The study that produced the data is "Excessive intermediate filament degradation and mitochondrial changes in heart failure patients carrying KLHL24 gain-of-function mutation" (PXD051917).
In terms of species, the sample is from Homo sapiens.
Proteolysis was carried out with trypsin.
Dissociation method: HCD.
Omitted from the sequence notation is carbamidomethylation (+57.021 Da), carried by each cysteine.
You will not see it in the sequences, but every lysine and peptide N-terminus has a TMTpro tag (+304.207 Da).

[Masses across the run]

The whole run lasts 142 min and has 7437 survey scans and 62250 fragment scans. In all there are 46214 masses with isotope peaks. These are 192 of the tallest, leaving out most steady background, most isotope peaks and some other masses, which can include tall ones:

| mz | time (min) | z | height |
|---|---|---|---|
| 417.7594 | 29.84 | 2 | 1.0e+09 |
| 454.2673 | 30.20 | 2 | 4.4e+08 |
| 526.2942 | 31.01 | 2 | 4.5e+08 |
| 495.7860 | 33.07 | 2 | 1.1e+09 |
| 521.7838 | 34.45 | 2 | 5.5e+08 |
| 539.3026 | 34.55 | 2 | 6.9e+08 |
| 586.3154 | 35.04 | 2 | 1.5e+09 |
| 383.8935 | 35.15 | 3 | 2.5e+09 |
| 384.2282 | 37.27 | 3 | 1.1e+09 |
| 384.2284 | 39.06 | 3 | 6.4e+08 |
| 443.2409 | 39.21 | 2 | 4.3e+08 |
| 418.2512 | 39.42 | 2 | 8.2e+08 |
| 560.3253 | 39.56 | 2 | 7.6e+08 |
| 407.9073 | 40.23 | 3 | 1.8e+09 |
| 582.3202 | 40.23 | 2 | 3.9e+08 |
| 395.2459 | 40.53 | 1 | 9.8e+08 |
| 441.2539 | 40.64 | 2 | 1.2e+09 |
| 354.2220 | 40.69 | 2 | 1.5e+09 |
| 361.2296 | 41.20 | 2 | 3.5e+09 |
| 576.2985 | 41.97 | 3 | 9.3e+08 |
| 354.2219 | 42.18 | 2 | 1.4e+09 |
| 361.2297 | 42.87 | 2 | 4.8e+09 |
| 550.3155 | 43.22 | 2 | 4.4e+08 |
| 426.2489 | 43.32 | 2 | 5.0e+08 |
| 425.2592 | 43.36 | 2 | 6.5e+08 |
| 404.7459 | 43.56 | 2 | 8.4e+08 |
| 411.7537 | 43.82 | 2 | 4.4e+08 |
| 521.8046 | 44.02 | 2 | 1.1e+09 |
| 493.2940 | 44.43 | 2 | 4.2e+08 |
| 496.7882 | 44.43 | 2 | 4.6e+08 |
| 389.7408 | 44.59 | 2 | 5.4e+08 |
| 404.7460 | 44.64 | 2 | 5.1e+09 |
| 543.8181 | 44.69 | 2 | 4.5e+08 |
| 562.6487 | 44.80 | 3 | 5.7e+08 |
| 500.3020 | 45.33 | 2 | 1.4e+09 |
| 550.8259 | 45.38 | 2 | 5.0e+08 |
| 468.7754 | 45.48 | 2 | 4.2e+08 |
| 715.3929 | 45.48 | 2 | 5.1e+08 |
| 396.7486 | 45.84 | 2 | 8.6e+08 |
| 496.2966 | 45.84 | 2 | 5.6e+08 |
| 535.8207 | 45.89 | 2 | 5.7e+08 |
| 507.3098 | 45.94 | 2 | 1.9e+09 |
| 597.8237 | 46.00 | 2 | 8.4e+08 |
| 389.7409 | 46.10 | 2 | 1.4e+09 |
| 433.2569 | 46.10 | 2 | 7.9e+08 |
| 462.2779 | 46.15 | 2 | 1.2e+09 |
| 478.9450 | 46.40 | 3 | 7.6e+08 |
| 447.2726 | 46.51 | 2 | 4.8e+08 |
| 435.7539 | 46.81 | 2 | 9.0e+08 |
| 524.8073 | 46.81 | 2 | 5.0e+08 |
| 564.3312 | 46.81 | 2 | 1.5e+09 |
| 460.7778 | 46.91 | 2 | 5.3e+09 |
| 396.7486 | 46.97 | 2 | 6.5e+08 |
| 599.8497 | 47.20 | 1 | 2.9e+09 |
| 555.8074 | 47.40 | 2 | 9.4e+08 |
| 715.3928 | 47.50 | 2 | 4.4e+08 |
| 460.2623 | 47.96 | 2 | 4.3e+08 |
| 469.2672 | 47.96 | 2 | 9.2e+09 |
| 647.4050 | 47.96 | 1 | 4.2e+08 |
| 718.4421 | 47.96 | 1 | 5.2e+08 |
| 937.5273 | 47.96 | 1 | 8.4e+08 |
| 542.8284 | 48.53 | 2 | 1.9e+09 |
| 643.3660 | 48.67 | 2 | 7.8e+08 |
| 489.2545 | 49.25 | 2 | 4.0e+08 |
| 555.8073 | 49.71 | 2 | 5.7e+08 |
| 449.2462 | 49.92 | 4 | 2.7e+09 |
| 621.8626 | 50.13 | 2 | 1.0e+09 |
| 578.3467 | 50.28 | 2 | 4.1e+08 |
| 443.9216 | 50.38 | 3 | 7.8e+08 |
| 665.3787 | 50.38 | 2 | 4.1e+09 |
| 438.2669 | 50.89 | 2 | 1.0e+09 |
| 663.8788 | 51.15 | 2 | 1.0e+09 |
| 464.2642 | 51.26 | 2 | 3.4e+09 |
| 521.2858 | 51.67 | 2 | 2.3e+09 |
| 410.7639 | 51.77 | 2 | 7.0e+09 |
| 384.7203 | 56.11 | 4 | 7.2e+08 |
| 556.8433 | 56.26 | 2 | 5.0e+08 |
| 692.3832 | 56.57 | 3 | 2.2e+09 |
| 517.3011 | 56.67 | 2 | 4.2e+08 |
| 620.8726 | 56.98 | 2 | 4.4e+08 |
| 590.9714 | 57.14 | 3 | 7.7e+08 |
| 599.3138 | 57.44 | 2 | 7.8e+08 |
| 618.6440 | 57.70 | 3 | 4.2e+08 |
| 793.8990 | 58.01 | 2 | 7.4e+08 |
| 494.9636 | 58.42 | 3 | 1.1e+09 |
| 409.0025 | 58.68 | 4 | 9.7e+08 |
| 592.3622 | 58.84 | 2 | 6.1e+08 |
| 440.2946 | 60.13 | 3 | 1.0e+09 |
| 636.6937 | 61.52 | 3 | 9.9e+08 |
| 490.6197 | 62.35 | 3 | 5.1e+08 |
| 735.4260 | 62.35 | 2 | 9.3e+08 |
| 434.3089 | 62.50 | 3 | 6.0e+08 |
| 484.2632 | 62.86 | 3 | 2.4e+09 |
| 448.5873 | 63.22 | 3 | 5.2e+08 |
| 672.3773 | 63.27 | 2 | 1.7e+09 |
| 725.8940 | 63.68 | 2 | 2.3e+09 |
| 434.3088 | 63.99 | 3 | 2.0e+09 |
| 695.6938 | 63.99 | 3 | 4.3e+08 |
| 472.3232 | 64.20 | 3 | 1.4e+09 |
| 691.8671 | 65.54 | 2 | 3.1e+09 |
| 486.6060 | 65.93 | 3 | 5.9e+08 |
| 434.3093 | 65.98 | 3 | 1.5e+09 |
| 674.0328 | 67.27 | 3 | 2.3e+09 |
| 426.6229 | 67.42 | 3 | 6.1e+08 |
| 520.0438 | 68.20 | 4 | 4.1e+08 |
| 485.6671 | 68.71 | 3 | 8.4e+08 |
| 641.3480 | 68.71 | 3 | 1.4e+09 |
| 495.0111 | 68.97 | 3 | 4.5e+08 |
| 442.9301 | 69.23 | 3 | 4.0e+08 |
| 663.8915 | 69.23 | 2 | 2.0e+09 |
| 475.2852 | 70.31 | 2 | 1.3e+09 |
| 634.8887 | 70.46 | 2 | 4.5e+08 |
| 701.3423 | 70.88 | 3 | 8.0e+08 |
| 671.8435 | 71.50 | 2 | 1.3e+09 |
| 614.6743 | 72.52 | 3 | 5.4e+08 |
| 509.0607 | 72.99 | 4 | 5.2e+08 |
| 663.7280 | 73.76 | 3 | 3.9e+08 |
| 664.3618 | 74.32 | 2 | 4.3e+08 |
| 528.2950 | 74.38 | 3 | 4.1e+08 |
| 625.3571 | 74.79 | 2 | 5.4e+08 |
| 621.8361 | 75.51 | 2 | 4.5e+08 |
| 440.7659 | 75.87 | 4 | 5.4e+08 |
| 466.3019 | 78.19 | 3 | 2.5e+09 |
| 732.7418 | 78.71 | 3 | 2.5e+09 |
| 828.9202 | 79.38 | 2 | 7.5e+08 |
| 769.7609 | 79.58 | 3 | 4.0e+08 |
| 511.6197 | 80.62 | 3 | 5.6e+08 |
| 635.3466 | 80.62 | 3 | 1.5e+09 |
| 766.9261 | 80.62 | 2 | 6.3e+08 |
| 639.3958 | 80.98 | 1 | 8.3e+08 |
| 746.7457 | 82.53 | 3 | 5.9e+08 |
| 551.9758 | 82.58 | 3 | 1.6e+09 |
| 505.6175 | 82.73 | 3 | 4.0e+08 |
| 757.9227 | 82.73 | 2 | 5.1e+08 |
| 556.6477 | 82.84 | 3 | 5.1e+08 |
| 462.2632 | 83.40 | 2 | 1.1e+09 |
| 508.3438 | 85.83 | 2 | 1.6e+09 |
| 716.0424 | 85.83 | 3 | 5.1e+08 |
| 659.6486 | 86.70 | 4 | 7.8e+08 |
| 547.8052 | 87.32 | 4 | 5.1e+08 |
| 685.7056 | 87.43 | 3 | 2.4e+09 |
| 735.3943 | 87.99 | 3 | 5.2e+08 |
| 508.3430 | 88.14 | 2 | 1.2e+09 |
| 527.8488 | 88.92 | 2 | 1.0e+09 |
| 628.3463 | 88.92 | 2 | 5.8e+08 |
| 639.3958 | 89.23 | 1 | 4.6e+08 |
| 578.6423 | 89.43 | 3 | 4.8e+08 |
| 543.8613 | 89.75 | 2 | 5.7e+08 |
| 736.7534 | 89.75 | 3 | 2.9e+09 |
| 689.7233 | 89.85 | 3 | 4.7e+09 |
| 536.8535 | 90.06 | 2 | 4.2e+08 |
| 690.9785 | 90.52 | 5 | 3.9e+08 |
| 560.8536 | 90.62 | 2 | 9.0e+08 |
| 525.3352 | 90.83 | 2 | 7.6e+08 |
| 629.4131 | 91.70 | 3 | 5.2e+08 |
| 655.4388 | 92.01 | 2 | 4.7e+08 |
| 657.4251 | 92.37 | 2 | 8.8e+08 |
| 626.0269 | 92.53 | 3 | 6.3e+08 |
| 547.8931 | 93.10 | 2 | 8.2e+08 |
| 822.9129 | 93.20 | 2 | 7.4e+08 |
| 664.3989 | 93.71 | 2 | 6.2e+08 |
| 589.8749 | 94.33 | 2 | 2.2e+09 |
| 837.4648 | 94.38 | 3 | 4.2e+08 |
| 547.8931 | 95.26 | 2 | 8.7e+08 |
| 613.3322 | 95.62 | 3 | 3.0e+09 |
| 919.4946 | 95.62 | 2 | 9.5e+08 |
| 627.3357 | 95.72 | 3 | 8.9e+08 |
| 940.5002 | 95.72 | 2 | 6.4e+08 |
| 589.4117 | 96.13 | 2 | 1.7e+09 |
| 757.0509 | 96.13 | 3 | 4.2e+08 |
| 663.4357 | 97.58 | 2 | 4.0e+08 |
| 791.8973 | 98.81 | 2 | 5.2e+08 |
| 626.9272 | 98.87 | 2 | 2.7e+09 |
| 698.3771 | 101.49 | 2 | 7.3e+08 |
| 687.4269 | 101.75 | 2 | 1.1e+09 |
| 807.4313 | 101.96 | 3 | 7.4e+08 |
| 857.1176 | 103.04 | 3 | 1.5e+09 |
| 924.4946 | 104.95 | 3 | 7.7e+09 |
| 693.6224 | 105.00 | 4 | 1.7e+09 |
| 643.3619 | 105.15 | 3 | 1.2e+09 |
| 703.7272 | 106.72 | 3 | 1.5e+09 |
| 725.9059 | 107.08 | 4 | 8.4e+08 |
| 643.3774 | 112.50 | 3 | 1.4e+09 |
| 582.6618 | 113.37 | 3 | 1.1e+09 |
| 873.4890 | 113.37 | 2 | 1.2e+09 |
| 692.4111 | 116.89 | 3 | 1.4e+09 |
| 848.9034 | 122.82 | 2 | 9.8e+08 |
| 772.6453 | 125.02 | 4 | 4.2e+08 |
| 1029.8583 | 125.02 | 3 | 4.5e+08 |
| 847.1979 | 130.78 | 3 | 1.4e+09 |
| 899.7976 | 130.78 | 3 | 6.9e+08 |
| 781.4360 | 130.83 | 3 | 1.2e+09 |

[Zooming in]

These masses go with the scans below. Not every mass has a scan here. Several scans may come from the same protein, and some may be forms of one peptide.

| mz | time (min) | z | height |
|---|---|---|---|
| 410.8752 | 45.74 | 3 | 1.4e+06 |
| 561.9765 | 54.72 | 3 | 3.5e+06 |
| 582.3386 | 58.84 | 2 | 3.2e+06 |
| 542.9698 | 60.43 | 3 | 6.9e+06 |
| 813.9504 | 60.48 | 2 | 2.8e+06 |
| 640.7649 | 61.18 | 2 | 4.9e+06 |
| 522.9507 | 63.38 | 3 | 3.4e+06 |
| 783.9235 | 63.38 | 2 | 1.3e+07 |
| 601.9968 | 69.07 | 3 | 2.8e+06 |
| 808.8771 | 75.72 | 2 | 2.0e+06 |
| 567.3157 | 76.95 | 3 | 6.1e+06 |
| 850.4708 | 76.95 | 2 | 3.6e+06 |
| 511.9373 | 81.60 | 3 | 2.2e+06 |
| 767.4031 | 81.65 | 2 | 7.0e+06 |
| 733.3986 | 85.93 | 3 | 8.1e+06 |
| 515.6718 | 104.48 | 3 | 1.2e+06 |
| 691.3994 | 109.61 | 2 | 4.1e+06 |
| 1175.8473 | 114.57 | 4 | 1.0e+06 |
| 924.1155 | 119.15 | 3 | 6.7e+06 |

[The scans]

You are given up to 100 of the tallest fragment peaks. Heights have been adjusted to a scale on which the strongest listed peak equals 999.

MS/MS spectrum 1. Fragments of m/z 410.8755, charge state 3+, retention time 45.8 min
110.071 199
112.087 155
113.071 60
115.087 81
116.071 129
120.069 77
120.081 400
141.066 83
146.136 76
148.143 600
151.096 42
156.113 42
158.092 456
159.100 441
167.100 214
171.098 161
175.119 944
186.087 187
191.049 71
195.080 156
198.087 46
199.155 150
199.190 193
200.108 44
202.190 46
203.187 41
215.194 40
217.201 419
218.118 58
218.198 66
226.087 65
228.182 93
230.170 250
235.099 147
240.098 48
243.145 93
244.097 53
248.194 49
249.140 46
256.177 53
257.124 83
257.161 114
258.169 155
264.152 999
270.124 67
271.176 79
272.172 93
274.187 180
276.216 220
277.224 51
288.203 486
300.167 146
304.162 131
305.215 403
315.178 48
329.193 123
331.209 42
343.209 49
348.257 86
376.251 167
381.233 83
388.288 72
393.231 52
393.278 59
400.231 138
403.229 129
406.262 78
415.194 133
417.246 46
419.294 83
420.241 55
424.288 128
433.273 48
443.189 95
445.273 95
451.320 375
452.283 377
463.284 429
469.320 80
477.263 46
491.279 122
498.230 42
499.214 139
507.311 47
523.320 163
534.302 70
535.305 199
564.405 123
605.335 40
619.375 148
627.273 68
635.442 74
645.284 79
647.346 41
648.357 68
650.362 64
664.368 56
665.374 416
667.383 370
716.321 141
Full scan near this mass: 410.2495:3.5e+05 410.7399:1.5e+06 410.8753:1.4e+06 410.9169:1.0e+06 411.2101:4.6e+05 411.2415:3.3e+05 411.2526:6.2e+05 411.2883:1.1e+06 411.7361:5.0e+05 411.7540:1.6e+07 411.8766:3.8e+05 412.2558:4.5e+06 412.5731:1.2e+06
Shortlist: none found

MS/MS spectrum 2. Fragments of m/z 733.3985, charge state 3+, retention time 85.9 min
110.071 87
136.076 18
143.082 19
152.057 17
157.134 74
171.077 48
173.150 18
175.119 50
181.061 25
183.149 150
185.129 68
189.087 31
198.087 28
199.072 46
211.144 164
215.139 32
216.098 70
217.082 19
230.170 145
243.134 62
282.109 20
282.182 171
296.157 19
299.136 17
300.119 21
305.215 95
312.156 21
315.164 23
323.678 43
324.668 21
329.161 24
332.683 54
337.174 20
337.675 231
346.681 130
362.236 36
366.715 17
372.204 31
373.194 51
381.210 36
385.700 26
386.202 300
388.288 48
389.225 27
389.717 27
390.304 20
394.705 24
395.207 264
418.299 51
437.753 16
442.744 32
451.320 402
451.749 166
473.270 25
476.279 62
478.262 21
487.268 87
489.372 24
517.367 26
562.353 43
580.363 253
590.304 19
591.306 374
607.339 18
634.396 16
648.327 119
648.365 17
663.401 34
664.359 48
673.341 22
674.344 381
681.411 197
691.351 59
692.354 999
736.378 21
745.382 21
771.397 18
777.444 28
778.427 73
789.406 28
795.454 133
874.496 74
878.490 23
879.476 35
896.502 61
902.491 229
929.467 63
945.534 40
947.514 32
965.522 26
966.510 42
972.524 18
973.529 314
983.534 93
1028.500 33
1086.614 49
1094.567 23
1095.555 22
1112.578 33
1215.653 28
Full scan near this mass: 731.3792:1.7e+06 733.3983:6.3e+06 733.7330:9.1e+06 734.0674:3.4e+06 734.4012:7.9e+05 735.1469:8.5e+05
Shortlist: {"GNDTPLALESTNTEK": "almost certain"}
Protein: E3 ubiquitin-protein ligase HUWE1 (HUWE1, Q7Z6Z7)
Peaks accounted for:
ion	m/z
LA-28 internal	157.134
ST-18 internal	171.077
PL-28 internal	183.149
LA internal	185.129
ST internal	189.087
TN-18 internal	198.087
DT-18 internal	199.072
PL internal	211.144
LE-28 internal	215.139
TN internal	216.098
DT internal	217.082
LE internal	243.134
PLA internal	282.182
tag ion	305.215
b1	362.236
y4-18^2	389.225
y4-17^2	389.717
y1	451.320
b2	476.279
y2-18	562.353
y2	580.363
b3	591.306
y3-18	663.401
a4	664.359
b4-18	674.344
y3	681.411
b4	692.354
b5-18	771.397
y4-18	777.444
y4-17	778.427
b5	789.406
y4	795.454
a6	874.496
y5-18	878.490
y5-17	879.476
y5	896.502
b6	902.491
a7	945.534
y6-18	965.522
y6-17	966.510
b7	973.529
y6	983.534
b8	1086.614
y7-18	1094.567
y7-17	1095.555
y7	1112.578
b9	1215.653

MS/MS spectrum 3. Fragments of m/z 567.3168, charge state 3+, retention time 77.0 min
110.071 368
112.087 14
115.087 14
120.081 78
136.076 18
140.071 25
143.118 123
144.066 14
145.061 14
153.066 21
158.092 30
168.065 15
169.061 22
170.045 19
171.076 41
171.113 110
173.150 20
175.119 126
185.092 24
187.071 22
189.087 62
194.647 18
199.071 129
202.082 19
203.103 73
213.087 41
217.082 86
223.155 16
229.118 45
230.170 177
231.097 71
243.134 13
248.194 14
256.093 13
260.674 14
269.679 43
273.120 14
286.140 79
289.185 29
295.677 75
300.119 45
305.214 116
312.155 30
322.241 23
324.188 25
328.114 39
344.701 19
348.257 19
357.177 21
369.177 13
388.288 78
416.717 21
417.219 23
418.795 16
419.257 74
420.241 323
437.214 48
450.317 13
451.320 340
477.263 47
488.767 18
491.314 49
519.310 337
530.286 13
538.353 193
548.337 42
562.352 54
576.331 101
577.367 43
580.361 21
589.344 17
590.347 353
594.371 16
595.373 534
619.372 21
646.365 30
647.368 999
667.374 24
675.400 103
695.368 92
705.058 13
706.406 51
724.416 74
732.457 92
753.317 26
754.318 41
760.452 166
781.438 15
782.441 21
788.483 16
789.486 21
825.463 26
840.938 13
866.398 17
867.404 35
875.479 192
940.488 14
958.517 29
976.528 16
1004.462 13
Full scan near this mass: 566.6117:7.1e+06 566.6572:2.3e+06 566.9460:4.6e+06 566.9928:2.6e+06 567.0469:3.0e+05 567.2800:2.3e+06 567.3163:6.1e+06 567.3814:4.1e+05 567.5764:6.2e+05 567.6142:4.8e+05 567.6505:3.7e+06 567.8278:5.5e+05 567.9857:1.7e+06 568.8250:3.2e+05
Shortlist: {"DVAGLDTEGSK": "almost certain"}
Protein: C-Jun-amino-terminal kinase-interacting protein 4 (SPAG9, O60271)
Peaks accounted for:
ion	m/z
VA-28 internal	143.118
GS internal	145.061
EG-18 internal	169.061
VA internal	171.113
EG internal	187.071
DT-28 internal	189.087
DT-18 internal	199.071
TE-28 internal	203.103
TE-18 internal	213.087
DT internal	217.082
LD internal	229.118
TE internal	231.097
y2-18^2	260.674
y2^2	269.679
GLD internal	286.140
y3-18^2	289.185
tag ion	305.214
AGLD internal	357.177
b1	420.241
y1	451.320
a2	491.314
b2	519.310
y2	538.353
a3	562.352
y3-18	577.367
b3	590.347
y3	595.373
a4	619.372
b4	647.368
y4-18	706.406
y4	724.416
a5	732.457
b5	760.452
y5	825.463
b6	875.479
y6	940.488
b7-18	958.517
b7	976.528
Probably mixed in: NFEHLNSDFDR (3+, m/z 566.61): y1 175.119, y3 437.214, b3 695.368, y6 753.317, y7 866.398

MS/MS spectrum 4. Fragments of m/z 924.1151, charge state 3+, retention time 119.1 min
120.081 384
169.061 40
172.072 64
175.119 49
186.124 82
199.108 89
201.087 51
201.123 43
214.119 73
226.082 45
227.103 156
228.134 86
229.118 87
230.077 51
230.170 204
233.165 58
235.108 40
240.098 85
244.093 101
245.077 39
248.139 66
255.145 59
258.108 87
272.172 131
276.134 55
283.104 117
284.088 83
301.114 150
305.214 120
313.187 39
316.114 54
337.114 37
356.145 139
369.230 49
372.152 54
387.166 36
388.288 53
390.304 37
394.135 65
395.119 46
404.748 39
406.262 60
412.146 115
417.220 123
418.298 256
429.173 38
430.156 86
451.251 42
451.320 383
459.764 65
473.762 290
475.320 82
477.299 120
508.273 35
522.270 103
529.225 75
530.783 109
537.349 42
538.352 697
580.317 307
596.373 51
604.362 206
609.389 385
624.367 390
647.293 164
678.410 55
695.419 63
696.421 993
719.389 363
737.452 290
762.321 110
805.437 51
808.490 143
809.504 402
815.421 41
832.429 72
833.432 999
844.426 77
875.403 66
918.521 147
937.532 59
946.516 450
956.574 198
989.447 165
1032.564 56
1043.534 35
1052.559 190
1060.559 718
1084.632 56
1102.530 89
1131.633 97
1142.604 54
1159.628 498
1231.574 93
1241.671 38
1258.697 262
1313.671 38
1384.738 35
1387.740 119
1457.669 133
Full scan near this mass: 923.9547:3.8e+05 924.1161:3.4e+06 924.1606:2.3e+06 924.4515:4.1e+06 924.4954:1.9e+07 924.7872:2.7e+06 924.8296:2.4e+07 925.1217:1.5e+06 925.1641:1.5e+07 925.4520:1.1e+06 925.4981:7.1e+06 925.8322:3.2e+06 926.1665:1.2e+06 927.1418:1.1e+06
Shortlist: {"TAFLAEDFNPEEINLDCTNPR": "almost certain"}
Protein: Rab-like protein 3 (RABL3, Q5HYI8)
Peaks accounted for:
ion	m/z
imm(F)	120.081
y1	175.119
y2-17	255.145
y2	272.172
tag ion	305.214
b1	406.262
b2	477.299
a3	596.373
b3	624.367
y5	647.293
b4	737.452
y6	762.321
b5	808.490
y7	875.403
b6	937.532
y8	989.447
b7	1052.559
y9	1102.530
y10	1231.574
b9	1313.671
y12	1457.669
Probably mixed in: LGEDNINVVEGNEQFISASK (3+, m/z 924.50): y1 451.320, b2 475.320, y2 538.352, b3 604.362, y3 609.389, y4 696.421, b4 719.389, y5 809.504, b5 833.432, b6 946.516, y6 956.574, b7 1060.559, y7 1084.632, b8 1159.628, b9 1258.697, y10 1384.738, b10 1387.740

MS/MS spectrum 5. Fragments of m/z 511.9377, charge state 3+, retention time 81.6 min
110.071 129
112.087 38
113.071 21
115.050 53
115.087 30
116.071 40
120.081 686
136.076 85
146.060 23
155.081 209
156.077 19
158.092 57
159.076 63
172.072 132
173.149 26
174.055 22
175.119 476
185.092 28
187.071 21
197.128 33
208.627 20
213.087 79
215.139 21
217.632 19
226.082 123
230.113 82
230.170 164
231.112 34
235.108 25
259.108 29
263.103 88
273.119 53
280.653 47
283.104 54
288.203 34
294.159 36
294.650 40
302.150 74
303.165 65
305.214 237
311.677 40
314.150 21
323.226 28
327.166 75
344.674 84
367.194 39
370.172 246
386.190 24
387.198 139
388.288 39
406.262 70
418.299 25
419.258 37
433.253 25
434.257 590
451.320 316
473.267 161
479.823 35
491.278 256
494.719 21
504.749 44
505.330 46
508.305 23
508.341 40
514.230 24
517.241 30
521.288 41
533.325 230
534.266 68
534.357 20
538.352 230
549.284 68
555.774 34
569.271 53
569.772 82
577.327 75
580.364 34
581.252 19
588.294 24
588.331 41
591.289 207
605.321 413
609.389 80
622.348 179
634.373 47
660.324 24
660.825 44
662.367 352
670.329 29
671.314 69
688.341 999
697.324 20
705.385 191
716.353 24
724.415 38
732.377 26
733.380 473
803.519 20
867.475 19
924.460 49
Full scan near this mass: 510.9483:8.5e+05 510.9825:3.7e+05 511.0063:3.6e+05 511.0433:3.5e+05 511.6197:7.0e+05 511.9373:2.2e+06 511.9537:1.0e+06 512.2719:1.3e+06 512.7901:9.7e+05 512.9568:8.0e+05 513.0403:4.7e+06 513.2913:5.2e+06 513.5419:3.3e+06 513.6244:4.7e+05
Shortlist: {"EGNQIPGFPDR": "almost certain"}
Protein: Rab-like protein 3 (RABL3, Q5HYI8)
Peaks accounted for:
ion	m/z
imm(R-17)	112.087
imm(F)	120.081
PG internal	155.081
y1-17	158.092
GN internal	172.072
y1	175.119
PD-28 internal	185.092
PD internal	213.087
y2-17	273.119
PGF internal	302.150
tag ion	305.214
y6^2	344.674
y3-17	370.172
y3	387.198
a1	406.262
b1	434.257
b2-18	473.267
b2	491.278
PGFPD internal	514.230
y4-17	517.241
y4	534.266
a3	577.327
b3-17	588.294
y5	591.289
b3	605.321
y6-18	670.329
y6-17	671.314
y6	688.341
a4	705.385
b4-17	716.353
b4	733.380

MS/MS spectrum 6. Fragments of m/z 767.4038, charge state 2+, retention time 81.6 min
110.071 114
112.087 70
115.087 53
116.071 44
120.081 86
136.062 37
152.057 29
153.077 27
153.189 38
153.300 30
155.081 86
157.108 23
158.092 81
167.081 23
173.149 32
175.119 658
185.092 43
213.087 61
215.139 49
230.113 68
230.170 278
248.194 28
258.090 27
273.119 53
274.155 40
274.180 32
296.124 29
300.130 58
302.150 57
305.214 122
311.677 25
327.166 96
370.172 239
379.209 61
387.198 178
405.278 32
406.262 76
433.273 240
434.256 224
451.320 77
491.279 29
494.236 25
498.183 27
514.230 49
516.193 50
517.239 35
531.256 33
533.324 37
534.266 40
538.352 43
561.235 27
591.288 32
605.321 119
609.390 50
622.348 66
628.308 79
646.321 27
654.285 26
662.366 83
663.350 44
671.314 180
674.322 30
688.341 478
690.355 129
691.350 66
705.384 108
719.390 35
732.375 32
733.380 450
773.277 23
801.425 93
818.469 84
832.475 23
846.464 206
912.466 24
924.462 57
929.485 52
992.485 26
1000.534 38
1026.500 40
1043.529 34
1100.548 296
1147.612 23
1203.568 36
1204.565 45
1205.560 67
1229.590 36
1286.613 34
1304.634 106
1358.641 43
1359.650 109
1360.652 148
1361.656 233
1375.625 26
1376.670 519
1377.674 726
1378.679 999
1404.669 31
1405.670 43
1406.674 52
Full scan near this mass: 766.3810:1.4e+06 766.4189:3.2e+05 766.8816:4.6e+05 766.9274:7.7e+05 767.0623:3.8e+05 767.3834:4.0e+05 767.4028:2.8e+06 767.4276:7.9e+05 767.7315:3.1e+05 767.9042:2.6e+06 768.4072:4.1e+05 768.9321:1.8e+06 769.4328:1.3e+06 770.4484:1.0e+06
Same neutral mass as scan 5, at another charge and at about the same time. Shared peaks include scan 5's b2, b3, b4, y1, y3, y4, y5 and y6.
Shortlist: {"EGNQIPGFPDR": "almost certain"}
Protein: Rab-like protein 3 (RABL3, Q5HYI8)
Peaks accounted for:
ion	m/z
imm(R-17)	112.087
imm(F)	120.081
y1-18	157.108
y1-17	158.092
y1	175.119
y2-17	273.119
GNQ internal	300.130
PGF internal	302.150
tag ion	305.214
y3-17	370.172
y3	387.198
a1	406.262
b1	434.256
b2	491.279
PGFPD internal	514.230
y4-17	517.239
y4	534.266
y5	591.288
b3	605.321
y6-17	671.314
y6	688.341
a4	705.384
b4	733.380
y7	801.425
a5	818.469
b5	846.464
y8	929.485
b7	1000.534
y9-17	1026.500
y9	1043.529
y10	1100.548
b8	1147.612

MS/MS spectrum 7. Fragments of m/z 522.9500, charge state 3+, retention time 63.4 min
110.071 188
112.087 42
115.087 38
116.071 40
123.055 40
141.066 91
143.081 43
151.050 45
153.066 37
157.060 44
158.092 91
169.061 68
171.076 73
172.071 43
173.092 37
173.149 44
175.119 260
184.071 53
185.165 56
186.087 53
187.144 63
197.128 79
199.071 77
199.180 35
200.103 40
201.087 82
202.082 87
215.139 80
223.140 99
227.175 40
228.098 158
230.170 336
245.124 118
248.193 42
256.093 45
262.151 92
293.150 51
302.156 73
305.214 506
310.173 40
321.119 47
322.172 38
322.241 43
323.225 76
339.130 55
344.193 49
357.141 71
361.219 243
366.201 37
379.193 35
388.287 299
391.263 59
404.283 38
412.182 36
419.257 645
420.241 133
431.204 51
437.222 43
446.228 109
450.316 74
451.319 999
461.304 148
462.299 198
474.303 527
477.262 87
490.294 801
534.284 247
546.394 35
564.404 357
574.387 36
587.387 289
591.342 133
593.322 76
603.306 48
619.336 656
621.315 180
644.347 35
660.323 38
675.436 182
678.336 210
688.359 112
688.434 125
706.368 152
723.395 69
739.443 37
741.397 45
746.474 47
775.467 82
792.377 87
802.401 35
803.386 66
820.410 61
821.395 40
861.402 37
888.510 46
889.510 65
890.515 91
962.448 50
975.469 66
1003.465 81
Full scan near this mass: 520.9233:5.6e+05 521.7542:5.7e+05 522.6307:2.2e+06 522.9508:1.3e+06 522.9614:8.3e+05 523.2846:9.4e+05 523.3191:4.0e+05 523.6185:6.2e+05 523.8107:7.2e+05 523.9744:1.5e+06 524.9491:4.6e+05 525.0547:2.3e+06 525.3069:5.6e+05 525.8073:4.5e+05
Shortlist: {"DGGSGNSTIIVSR": "almost certain"}
Protein: E3 ubiquitin-protein ligase HUWE1 (HUWE1, Q7Z6Z7)
Peaks accounted for:
ion	m/z
imm(R-17)	112.087
y1-17	158.092
y1	175.119
GGS-18 internal	184.071
GGS internal	202.082
y2-17	245.124
y2	262.151
tag ion	305.214
y3-17	344.193
y3	361.219
b1	420.241
y4	474.303
b2	477.262
b3	534.284
y5	587.387
a4	593.322
b4-18	603.306
b4	621.315
b5-18	660.323
b5	678.336
y6	688.434
y7	775.467
b6	792.377
b7-18	861.402
y8	889.510
b8-18	962.448

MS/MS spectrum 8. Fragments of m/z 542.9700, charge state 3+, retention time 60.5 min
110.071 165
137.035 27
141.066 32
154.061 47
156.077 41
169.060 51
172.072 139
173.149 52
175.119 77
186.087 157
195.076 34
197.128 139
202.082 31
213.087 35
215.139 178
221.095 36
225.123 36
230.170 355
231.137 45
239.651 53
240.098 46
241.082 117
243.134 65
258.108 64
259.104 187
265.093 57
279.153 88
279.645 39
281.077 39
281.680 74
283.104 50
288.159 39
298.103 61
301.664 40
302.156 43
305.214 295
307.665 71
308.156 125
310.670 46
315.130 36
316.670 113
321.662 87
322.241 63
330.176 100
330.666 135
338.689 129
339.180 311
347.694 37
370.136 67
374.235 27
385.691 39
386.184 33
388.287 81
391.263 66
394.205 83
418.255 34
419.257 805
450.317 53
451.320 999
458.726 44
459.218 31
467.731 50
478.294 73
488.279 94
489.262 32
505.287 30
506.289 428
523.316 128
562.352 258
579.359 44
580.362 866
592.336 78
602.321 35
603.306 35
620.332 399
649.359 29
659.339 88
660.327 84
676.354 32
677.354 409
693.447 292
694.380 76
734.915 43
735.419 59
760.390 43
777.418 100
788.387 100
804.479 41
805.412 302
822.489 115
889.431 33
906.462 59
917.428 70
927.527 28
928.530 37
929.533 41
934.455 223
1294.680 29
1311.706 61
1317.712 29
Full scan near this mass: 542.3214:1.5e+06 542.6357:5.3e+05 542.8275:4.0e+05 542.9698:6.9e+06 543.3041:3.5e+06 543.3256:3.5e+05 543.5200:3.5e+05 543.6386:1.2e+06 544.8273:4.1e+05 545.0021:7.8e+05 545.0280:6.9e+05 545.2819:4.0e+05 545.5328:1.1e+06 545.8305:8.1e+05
Shortlist: {"NSNGQELEK": "almost certain"}
Protein: E3 ubiquitin-protein ligase HUWE1 (HUWE1, Q7Z6Z7)
Peaks accounted for:
ion	m/z
NG internal	172.072
GQ internal	186.087
SN internal	202.082
EL-28 internal	215.139
EL-18 internal	225.123
QE-18 internal	240.098
EL internal	243.134
QE internal	258.108
SNG internal	259.104
y2-18^2	281.680
tag ion	305.214
GQE internal	315.130
a1	391.263
b1	419.257
y1	451.320
a2	478.294
b2-18	488.279
b2-17	489.262
b2	506.289
y2-18	562.352
y2	580.362
a3	592.336
b3-18	602.321
b3-17	603.306
b3	620.332
a4	649.359
b4-18	659.339
b4-17	660.327
b4	677.354
y3	693.447
a5	777.418
b5-17	788.387
y4-18	804.479
b5	805.412
y4	822.489
a6	906.462
b6-17	917.428
b6	934.455

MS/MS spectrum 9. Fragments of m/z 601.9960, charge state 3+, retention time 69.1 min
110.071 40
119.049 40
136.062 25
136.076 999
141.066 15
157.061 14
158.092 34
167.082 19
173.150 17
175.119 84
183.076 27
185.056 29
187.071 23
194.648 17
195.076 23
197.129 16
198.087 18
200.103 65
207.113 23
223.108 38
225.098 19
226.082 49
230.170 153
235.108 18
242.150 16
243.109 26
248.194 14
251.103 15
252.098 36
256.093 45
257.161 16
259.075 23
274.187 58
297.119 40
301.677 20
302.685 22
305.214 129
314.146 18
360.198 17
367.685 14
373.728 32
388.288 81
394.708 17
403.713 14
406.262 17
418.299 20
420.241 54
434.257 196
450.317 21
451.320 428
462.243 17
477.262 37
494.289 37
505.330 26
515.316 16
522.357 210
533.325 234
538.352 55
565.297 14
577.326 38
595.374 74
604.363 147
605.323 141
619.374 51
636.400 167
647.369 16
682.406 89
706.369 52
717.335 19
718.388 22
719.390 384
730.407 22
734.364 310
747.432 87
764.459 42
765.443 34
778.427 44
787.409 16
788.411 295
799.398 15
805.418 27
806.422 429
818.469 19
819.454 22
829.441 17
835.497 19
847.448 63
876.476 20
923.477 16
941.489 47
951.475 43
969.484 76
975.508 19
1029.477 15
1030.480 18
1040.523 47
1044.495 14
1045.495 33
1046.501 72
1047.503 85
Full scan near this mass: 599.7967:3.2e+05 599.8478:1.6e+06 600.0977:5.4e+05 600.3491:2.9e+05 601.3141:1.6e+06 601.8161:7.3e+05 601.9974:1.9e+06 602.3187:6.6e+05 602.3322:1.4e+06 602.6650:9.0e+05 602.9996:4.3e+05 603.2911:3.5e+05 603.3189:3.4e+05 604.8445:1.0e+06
Shortlist: {"EVADSYAQNAK": "almost certain"}
Protein: STING ER exit protein (STEEP1, Q9H5V9)
Peaks accounted for:
ion	m/z
imm(Y)	136.076
AD internal	187.071
AQ internal	200.103
YA-28 internal	207.113
SY-28 internal	223.108
YA internal	235.108
QN internal	243.109
SY internal	251.103
tag ion	305.214
AQN internal	314.146
a1	406.262
b1	434.257
y1	451.320
a2	505.330
b2-18	515.316
y2	522.357
b2	533.325
b3	604.363
y3-17	619.374
y3	636.400
b4	719.390
y4-17	747.432
y4	764.459
a5	778.427
b5-18	788.411
b5	806.422
y5-17	818.469
y5	835.497
a6	941.489
b6-18	951.475
b6	969.484
b7	1040.523

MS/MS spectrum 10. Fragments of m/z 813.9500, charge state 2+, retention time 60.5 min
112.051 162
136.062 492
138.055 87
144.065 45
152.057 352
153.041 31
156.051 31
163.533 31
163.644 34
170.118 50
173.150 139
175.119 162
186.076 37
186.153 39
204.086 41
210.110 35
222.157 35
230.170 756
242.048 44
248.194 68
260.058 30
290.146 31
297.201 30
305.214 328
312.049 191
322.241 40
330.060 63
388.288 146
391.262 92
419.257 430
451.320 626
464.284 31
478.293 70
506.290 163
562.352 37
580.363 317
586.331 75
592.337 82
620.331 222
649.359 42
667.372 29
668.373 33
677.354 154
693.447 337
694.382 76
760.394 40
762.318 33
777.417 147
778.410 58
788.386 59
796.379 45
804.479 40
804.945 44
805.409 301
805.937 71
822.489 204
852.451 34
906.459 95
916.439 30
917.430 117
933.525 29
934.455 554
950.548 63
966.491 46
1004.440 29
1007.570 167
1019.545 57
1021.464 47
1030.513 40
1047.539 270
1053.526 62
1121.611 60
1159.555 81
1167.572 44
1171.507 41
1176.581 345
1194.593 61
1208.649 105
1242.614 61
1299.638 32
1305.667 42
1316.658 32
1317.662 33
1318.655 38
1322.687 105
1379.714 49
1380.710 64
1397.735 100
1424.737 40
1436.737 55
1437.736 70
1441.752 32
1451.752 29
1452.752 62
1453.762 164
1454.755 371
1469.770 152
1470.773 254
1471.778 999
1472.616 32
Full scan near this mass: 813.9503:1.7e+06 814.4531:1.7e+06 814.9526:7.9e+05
Same neutral mass as scan 8, in a different charge state and at about the same time. Shared peaks include that scan's b3, b4, b5, b6, y1, y2, y3 and y4.
Shortlist: {"NSNGQELEK": "almost certain"}
Protein: E3 ubiquitin-protein ligase HUWE1 (HUWE1, Q7Z6Z7)
Peaks accounted for:
ion	m/z
tag ion	305.214
a1	391.262
b1	419.257
y1	451.320
a2	478.293
b2	506.290
y2-18	562.352
y2	580.363
a3	592.337
b3	620.331
a4	649.359
b4	677.354
y3	693.447
a5	777.417
b5-17	788.386
y4-18	804.479
precursor-18^2	804.945
b5	805.409
y4	822.489
a6	906.459
b6-18	916.439
b6-17	917.430
y5-17	933.525
b6	934.455
y5	950.548
y6	1007.570
a7	1019.545
b7-17	1030.513
b7	1047.539
y7	1121.611
b8-17	1159.555
b8	1176.581
y8	1208.649

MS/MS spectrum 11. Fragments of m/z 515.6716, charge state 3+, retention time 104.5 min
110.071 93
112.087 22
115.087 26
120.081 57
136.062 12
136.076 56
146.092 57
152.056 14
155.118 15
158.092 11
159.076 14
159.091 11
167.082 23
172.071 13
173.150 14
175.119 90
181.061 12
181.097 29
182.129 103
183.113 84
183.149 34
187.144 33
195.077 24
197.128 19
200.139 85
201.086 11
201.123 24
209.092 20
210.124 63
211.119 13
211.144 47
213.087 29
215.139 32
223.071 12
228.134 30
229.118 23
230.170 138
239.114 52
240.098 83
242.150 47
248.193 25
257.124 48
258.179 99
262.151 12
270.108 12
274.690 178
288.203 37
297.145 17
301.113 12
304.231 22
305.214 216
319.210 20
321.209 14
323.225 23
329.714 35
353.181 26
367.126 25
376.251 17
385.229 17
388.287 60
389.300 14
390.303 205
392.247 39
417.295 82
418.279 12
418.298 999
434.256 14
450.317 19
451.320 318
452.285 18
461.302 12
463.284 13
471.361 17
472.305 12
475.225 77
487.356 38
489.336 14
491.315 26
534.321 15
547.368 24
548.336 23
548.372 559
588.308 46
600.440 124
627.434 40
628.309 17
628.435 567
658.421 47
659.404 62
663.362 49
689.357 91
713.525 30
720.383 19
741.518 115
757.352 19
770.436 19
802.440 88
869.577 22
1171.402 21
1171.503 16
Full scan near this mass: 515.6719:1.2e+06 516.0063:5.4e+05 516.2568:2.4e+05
Shortlist: {"IPLLQQPK": "almost certain"}
Protein: Peptidyl-glycine alpha-amidating monooxygenase (PAM, P19021)
Peaks accounted for:
ion	m/z
PL-28 internal	183.149
PL internal	211.144
LQ internal	242.150
QQ internal	257.124
y2^2	274.690
tag ion	305.214
a1	390.303
b1	418.298
y1	451.320
PLLQ internal	452.285
a2	487.356
y2	548.372
a3	600.440
b3	628.435
y3-18	658.421
y3-17	659.404
a4	713.525
b4	741.518
b5	869.577

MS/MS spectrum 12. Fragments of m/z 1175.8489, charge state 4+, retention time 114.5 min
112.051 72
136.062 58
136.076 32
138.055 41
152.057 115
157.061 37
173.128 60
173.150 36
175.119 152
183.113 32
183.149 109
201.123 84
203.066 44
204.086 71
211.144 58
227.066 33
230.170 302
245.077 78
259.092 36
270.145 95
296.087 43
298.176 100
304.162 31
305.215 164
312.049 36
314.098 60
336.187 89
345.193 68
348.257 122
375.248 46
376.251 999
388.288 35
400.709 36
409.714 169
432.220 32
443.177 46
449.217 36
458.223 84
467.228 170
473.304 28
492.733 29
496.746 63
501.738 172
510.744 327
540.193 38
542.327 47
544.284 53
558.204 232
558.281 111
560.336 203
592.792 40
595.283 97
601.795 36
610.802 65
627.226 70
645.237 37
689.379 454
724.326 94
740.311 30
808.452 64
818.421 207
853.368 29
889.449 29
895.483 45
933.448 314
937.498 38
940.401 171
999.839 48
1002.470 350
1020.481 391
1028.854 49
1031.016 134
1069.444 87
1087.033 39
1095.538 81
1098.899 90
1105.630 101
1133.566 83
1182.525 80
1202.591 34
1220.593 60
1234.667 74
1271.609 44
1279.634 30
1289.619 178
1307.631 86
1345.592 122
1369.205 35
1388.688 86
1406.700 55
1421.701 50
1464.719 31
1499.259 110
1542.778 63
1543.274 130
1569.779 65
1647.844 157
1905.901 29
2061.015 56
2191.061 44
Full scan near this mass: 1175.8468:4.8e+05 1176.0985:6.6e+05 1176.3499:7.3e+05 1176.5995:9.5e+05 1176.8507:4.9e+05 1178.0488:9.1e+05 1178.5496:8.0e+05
Shortlist: {"APSEEDSLSSVPISPYKDEPWKYLESEEYQER": "almost certain"}
Protein: Small ribosomal subunit protein mS40 (MRPS18B, Q9Y676)
Peaks accounted for:
ion	m/z
imm(Y)	136.076
SL-28 internal	173.128
y1	175.119
SL-18 internal	183.113
PI-28 internal	183.149
SL internal	201.123
DS internal	203.066
PI internal	211.144
ED-18 internal	227.066
ED internal	245.077
EE internal	259.092
PIS internal	298.176
y2	304.162
tag ion	305.215
a1	348.257
b1	376.251
y3	432.220
PSEE internal	443.177
b2	473.304
b3-18	542.327
PSEED internal	558.204
b3	560.336
y4	595.283
PSEEDS internal	645.237
b4	689.379
y5	724.326
PYKD internal	808.452
b5	818.421
y6	853.368
y11^2	889.449
b6	933.448
PYKDE internal	937.498
y7	940.401
y18^3	999.839
b7-18	1002.470
b7	1020.481
y19^3	1028.854
y13^2	1031.016
y8	1069.444
y14-17^2	1087.033
y14^2	1095.538
y21^3	1098.899
b8	1133.566
y9	1182.525
b9-18	1202.591
b9	1220.593
a10	1279.634
b10-18	1289.619
b10	1307.631
y10	1345.592
b20^2	1369.205
b11-18	1388.688
b11	1406.700
y18^2	1499.259
y19^2	1542.778
y19^2 iso1	1543.274
y21^2	1647.844
y13	2061.015

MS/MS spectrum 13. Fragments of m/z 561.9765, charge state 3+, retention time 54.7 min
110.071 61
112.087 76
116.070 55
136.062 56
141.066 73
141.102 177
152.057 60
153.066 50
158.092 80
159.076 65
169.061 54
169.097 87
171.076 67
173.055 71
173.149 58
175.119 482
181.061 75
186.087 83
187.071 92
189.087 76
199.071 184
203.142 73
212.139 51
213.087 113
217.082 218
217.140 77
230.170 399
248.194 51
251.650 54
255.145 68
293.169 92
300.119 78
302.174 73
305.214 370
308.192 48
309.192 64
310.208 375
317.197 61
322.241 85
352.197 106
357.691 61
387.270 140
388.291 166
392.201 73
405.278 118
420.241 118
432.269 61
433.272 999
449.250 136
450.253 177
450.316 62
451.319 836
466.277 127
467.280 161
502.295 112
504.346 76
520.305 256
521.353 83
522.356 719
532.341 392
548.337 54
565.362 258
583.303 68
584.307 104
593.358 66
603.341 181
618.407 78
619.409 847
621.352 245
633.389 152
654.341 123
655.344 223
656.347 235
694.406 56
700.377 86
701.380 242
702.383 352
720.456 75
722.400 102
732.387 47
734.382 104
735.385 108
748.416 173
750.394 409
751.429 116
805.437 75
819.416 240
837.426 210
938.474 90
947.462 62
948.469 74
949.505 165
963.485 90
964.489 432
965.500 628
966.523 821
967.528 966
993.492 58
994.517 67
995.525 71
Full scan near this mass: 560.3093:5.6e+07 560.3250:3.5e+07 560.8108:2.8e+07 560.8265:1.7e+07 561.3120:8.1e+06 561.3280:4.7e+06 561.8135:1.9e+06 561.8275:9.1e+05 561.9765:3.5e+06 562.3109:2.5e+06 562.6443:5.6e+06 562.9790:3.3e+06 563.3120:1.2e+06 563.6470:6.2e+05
Shortlist: {"QVTN(deam)GQGENK": "almost certain"}
Protein: C-Jun-amino-terminal kinase-interacting protein 4 (SPAG9, O60271)
Peaks accounted for:
ion	m/z
tag ion	305.214
a1	405.278
b1	433.272
y1	451.319
a2	504.346
b2	532.341
y2-17	548.337
y2	565.362
b3	633.389
y3	694.406
b4	748.416
y4	751.429
b5	805.437

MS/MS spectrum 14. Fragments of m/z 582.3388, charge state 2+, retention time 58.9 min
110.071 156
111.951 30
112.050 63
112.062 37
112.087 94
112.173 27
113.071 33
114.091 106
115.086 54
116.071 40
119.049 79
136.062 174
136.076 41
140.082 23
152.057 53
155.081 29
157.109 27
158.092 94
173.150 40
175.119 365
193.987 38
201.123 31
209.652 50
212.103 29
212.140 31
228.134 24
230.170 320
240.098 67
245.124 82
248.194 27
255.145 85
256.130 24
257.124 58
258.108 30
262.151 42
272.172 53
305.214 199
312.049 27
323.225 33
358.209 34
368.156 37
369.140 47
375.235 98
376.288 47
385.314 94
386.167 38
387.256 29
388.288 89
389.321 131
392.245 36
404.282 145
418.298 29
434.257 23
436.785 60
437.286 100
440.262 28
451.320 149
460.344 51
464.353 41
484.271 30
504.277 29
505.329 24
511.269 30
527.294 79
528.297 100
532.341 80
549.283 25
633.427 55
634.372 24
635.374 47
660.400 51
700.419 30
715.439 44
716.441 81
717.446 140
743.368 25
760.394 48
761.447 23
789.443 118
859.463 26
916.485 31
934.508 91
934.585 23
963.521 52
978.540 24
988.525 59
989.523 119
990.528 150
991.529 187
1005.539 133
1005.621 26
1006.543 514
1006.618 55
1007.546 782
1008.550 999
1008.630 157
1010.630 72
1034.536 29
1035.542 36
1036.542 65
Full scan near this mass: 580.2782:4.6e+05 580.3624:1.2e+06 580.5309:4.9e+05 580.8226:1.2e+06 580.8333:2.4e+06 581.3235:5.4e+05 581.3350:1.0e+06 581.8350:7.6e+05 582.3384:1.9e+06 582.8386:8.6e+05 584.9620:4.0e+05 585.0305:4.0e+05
Shortlist: {"VQQELSR": "more likely than not"}
Peaks accounted for:
ion	m/z
imm(R-17)	112.087
y1-18	157.109
y1-17	158.092
y1	175.119
y2-17	245.124
y2	262.151
tag ion	305.214
y3-17	358.209
y3	375.235
a1	376.288
b1	404.282
y4	504.277
b2	532.341
b3	660.400
y6-17	743.368
y6	760.394
a4	761.447
b4	789.443

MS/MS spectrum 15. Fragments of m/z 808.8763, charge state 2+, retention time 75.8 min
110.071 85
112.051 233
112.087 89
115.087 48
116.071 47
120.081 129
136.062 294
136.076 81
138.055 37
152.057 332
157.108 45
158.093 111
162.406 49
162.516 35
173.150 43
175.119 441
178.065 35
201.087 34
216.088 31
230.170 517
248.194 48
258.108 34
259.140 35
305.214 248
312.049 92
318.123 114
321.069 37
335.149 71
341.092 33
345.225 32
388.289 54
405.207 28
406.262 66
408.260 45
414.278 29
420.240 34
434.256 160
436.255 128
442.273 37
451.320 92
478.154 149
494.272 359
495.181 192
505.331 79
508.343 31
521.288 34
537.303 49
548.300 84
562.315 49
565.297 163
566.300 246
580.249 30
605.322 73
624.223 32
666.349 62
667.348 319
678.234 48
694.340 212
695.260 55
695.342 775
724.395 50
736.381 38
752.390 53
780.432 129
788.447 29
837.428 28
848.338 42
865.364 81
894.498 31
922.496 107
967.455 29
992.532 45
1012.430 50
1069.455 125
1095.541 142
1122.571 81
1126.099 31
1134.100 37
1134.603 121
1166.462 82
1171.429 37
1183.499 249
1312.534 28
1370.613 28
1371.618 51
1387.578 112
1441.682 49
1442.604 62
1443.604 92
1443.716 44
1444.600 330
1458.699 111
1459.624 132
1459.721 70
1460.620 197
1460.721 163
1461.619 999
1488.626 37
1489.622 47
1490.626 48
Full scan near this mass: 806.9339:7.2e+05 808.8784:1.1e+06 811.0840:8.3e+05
Shortlist: {"ENGFGLAECCR": "almost certain"}
Protein: E3 ubiquitin-protein ligase HUWE1 (HUWE1, Q7Z6Z7)
Peaks accounted for:
ion	m/z
imm(R-17)	112.087
imm(F)	120.081
y1-18	157.108
y1-17	158.093
y1	175.119
tag ion	305.214
y2-17	318.123
y2	335.149
a1	406.262
b1	434.256
y3-17	478.154
y3	495.181
b2	548.300
b3	605.322
y4	624.223
y5-17	678.234
y5	695.260
a4	724.395
b4	752.390
y7-17	848.338
y7	865.364
a6	894.498
b6	922.496
y8	1012.430
y9	1069.455
b8	1122.571
y10-17	1166.462
y10	1183.499

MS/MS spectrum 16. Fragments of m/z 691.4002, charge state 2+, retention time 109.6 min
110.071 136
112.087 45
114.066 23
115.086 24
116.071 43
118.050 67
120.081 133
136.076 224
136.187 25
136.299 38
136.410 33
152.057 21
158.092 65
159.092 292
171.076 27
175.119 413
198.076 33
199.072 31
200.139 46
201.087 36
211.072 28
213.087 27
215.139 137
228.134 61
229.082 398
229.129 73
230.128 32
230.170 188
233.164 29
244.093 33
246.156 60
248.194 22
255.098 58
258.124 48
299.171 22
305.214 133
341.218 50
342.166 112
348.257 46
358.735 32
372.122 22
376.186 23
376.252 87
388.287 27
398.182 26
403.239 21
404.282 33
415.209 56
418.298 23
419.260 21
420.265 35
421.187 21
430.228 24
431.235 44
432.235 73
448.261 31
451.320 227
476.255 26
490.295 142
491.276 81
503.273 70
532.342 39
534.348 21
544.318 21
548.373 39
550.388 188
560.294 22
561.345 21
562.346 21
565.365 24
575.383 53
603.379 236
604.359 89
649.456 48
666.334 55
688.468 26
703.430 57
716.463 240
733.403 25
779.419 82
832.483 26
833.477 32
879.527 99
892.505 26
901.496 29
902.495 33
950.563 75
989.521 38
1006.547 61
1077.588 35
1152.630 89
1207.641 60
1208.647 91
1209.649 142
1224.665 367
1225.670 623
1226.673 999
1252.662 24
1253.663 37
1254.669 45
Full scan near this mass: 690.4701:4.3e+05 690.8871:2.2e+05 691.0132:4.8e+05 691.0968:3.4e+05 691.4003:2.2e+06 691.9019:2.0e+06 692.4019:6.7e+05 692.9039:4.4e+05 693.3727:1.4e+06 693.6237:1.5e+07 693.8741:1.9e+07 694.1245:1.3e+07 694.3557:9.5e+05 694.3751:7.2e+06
Shortlist: {"ANILYAWAR": "almost certain"}
Protein: Peptidyl-glycine alpha-amidating monooxygenase (PAM, P19021)
Peaks accounted for:
ion	m/z
imm(R-17)	112.087
imm(Y)	136.076
y1-17	158.092
imm(W)	159.092
y1	175.119
y2-17	229.129
y2	246.156
tag ion	305.214
NIL internal	341.218
a1	348.257
b1	376.252
y3-17	415.209
YAW internal	421.187
y3	432.235
b2	490.295
y4	503.273
a3	575.383
b3	603.379
y5	666.334
a4	688.468
b4	716.463
y6	779.419
b5	879.527
y7	892.505
b6	950.563
y8-17	989.521
y8	1006.547

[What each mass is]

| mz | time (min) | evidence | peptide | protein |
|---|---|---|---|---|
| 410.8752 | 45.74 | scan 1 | unknown | - |
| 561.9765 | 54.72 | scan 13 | QVTN(deam)GQGENK | SPAG9 |
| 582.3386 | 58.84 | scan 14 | VQQELSR (uncertain) | - |
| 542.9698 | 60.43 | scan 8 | NSNGQELEK | HUWE1 |
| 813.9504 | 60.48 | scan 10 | NSNGQELEK | HUWE1 |
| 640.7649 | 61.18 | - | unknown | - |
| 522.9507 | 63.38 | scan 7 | DGGSGNSTIIVSR | HUWE1 |
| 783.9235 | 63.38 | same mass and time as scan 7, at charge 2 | DGGSGNSTIIVSR | HUWE1 |
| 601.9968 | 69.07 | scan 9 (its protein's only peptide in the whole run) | EVADSYAQNAK | STEEP1 (rests on one peptide) |
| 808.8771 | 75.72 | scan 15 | ENGFGLAECCR | HUWE1 |
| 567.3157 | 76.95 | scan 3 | DVAGLDTEGSK | SPAG9 |
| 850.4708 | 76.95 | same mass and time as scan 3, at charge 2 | DVAGLDTEGSK | SPAG9 |
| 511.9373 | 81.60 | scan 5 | EGNQIPGFPDR | RABL3 |
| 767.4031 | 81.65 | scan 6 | EGNQIPGFPDR | RABL3 |
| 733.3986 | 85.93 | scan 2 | GNDTPLALESTNTEK | HUWE1 |
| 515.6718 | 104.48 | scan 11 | IPLLQQPK | PAM |
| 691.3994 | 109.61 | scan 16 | ANILYAWAR | PAM |
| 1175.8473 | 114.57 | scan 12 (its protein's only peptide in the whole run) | APSEEDSLSSVPISPYKDEPWKYLESEEYQER | MRPS18B (rests on one peptide) |
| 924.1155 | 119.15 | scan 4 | TAFLAEDFNPEEINLDCTNPR | RABL3 |

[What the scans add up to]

- Scans 2, 7, 8, 10 and 15: 4 peptides of E3 ubiquitin-protein ligase HUWE1 (HUWE1, Q7Z6Z7). These scans cover residues 174-184, 1694-1702, 1719-1733 and 2359-2371 of its 4374 residues.
- Scans 3 and 13: 2 peptides of C-Jun-amino-terminal kinase-interacting protein 4 (SPAG9, O60271). These scans cover residues 656-665 and 715-725 of its 1321 residues.
- Scans 4, 5 and 6: 2 peptides of Rab-like protein 3 (RABL3, Q5HYI8). These scans cover residues 164-184 and 212-222 of its 236 residues.
- Scans 11 and 16: 2 peptides of Peptidyl-glycine alpha-amidating monooxygenase (PAM, P19021). These scans cover residues 130-138 and 371-378 of its 973 residues.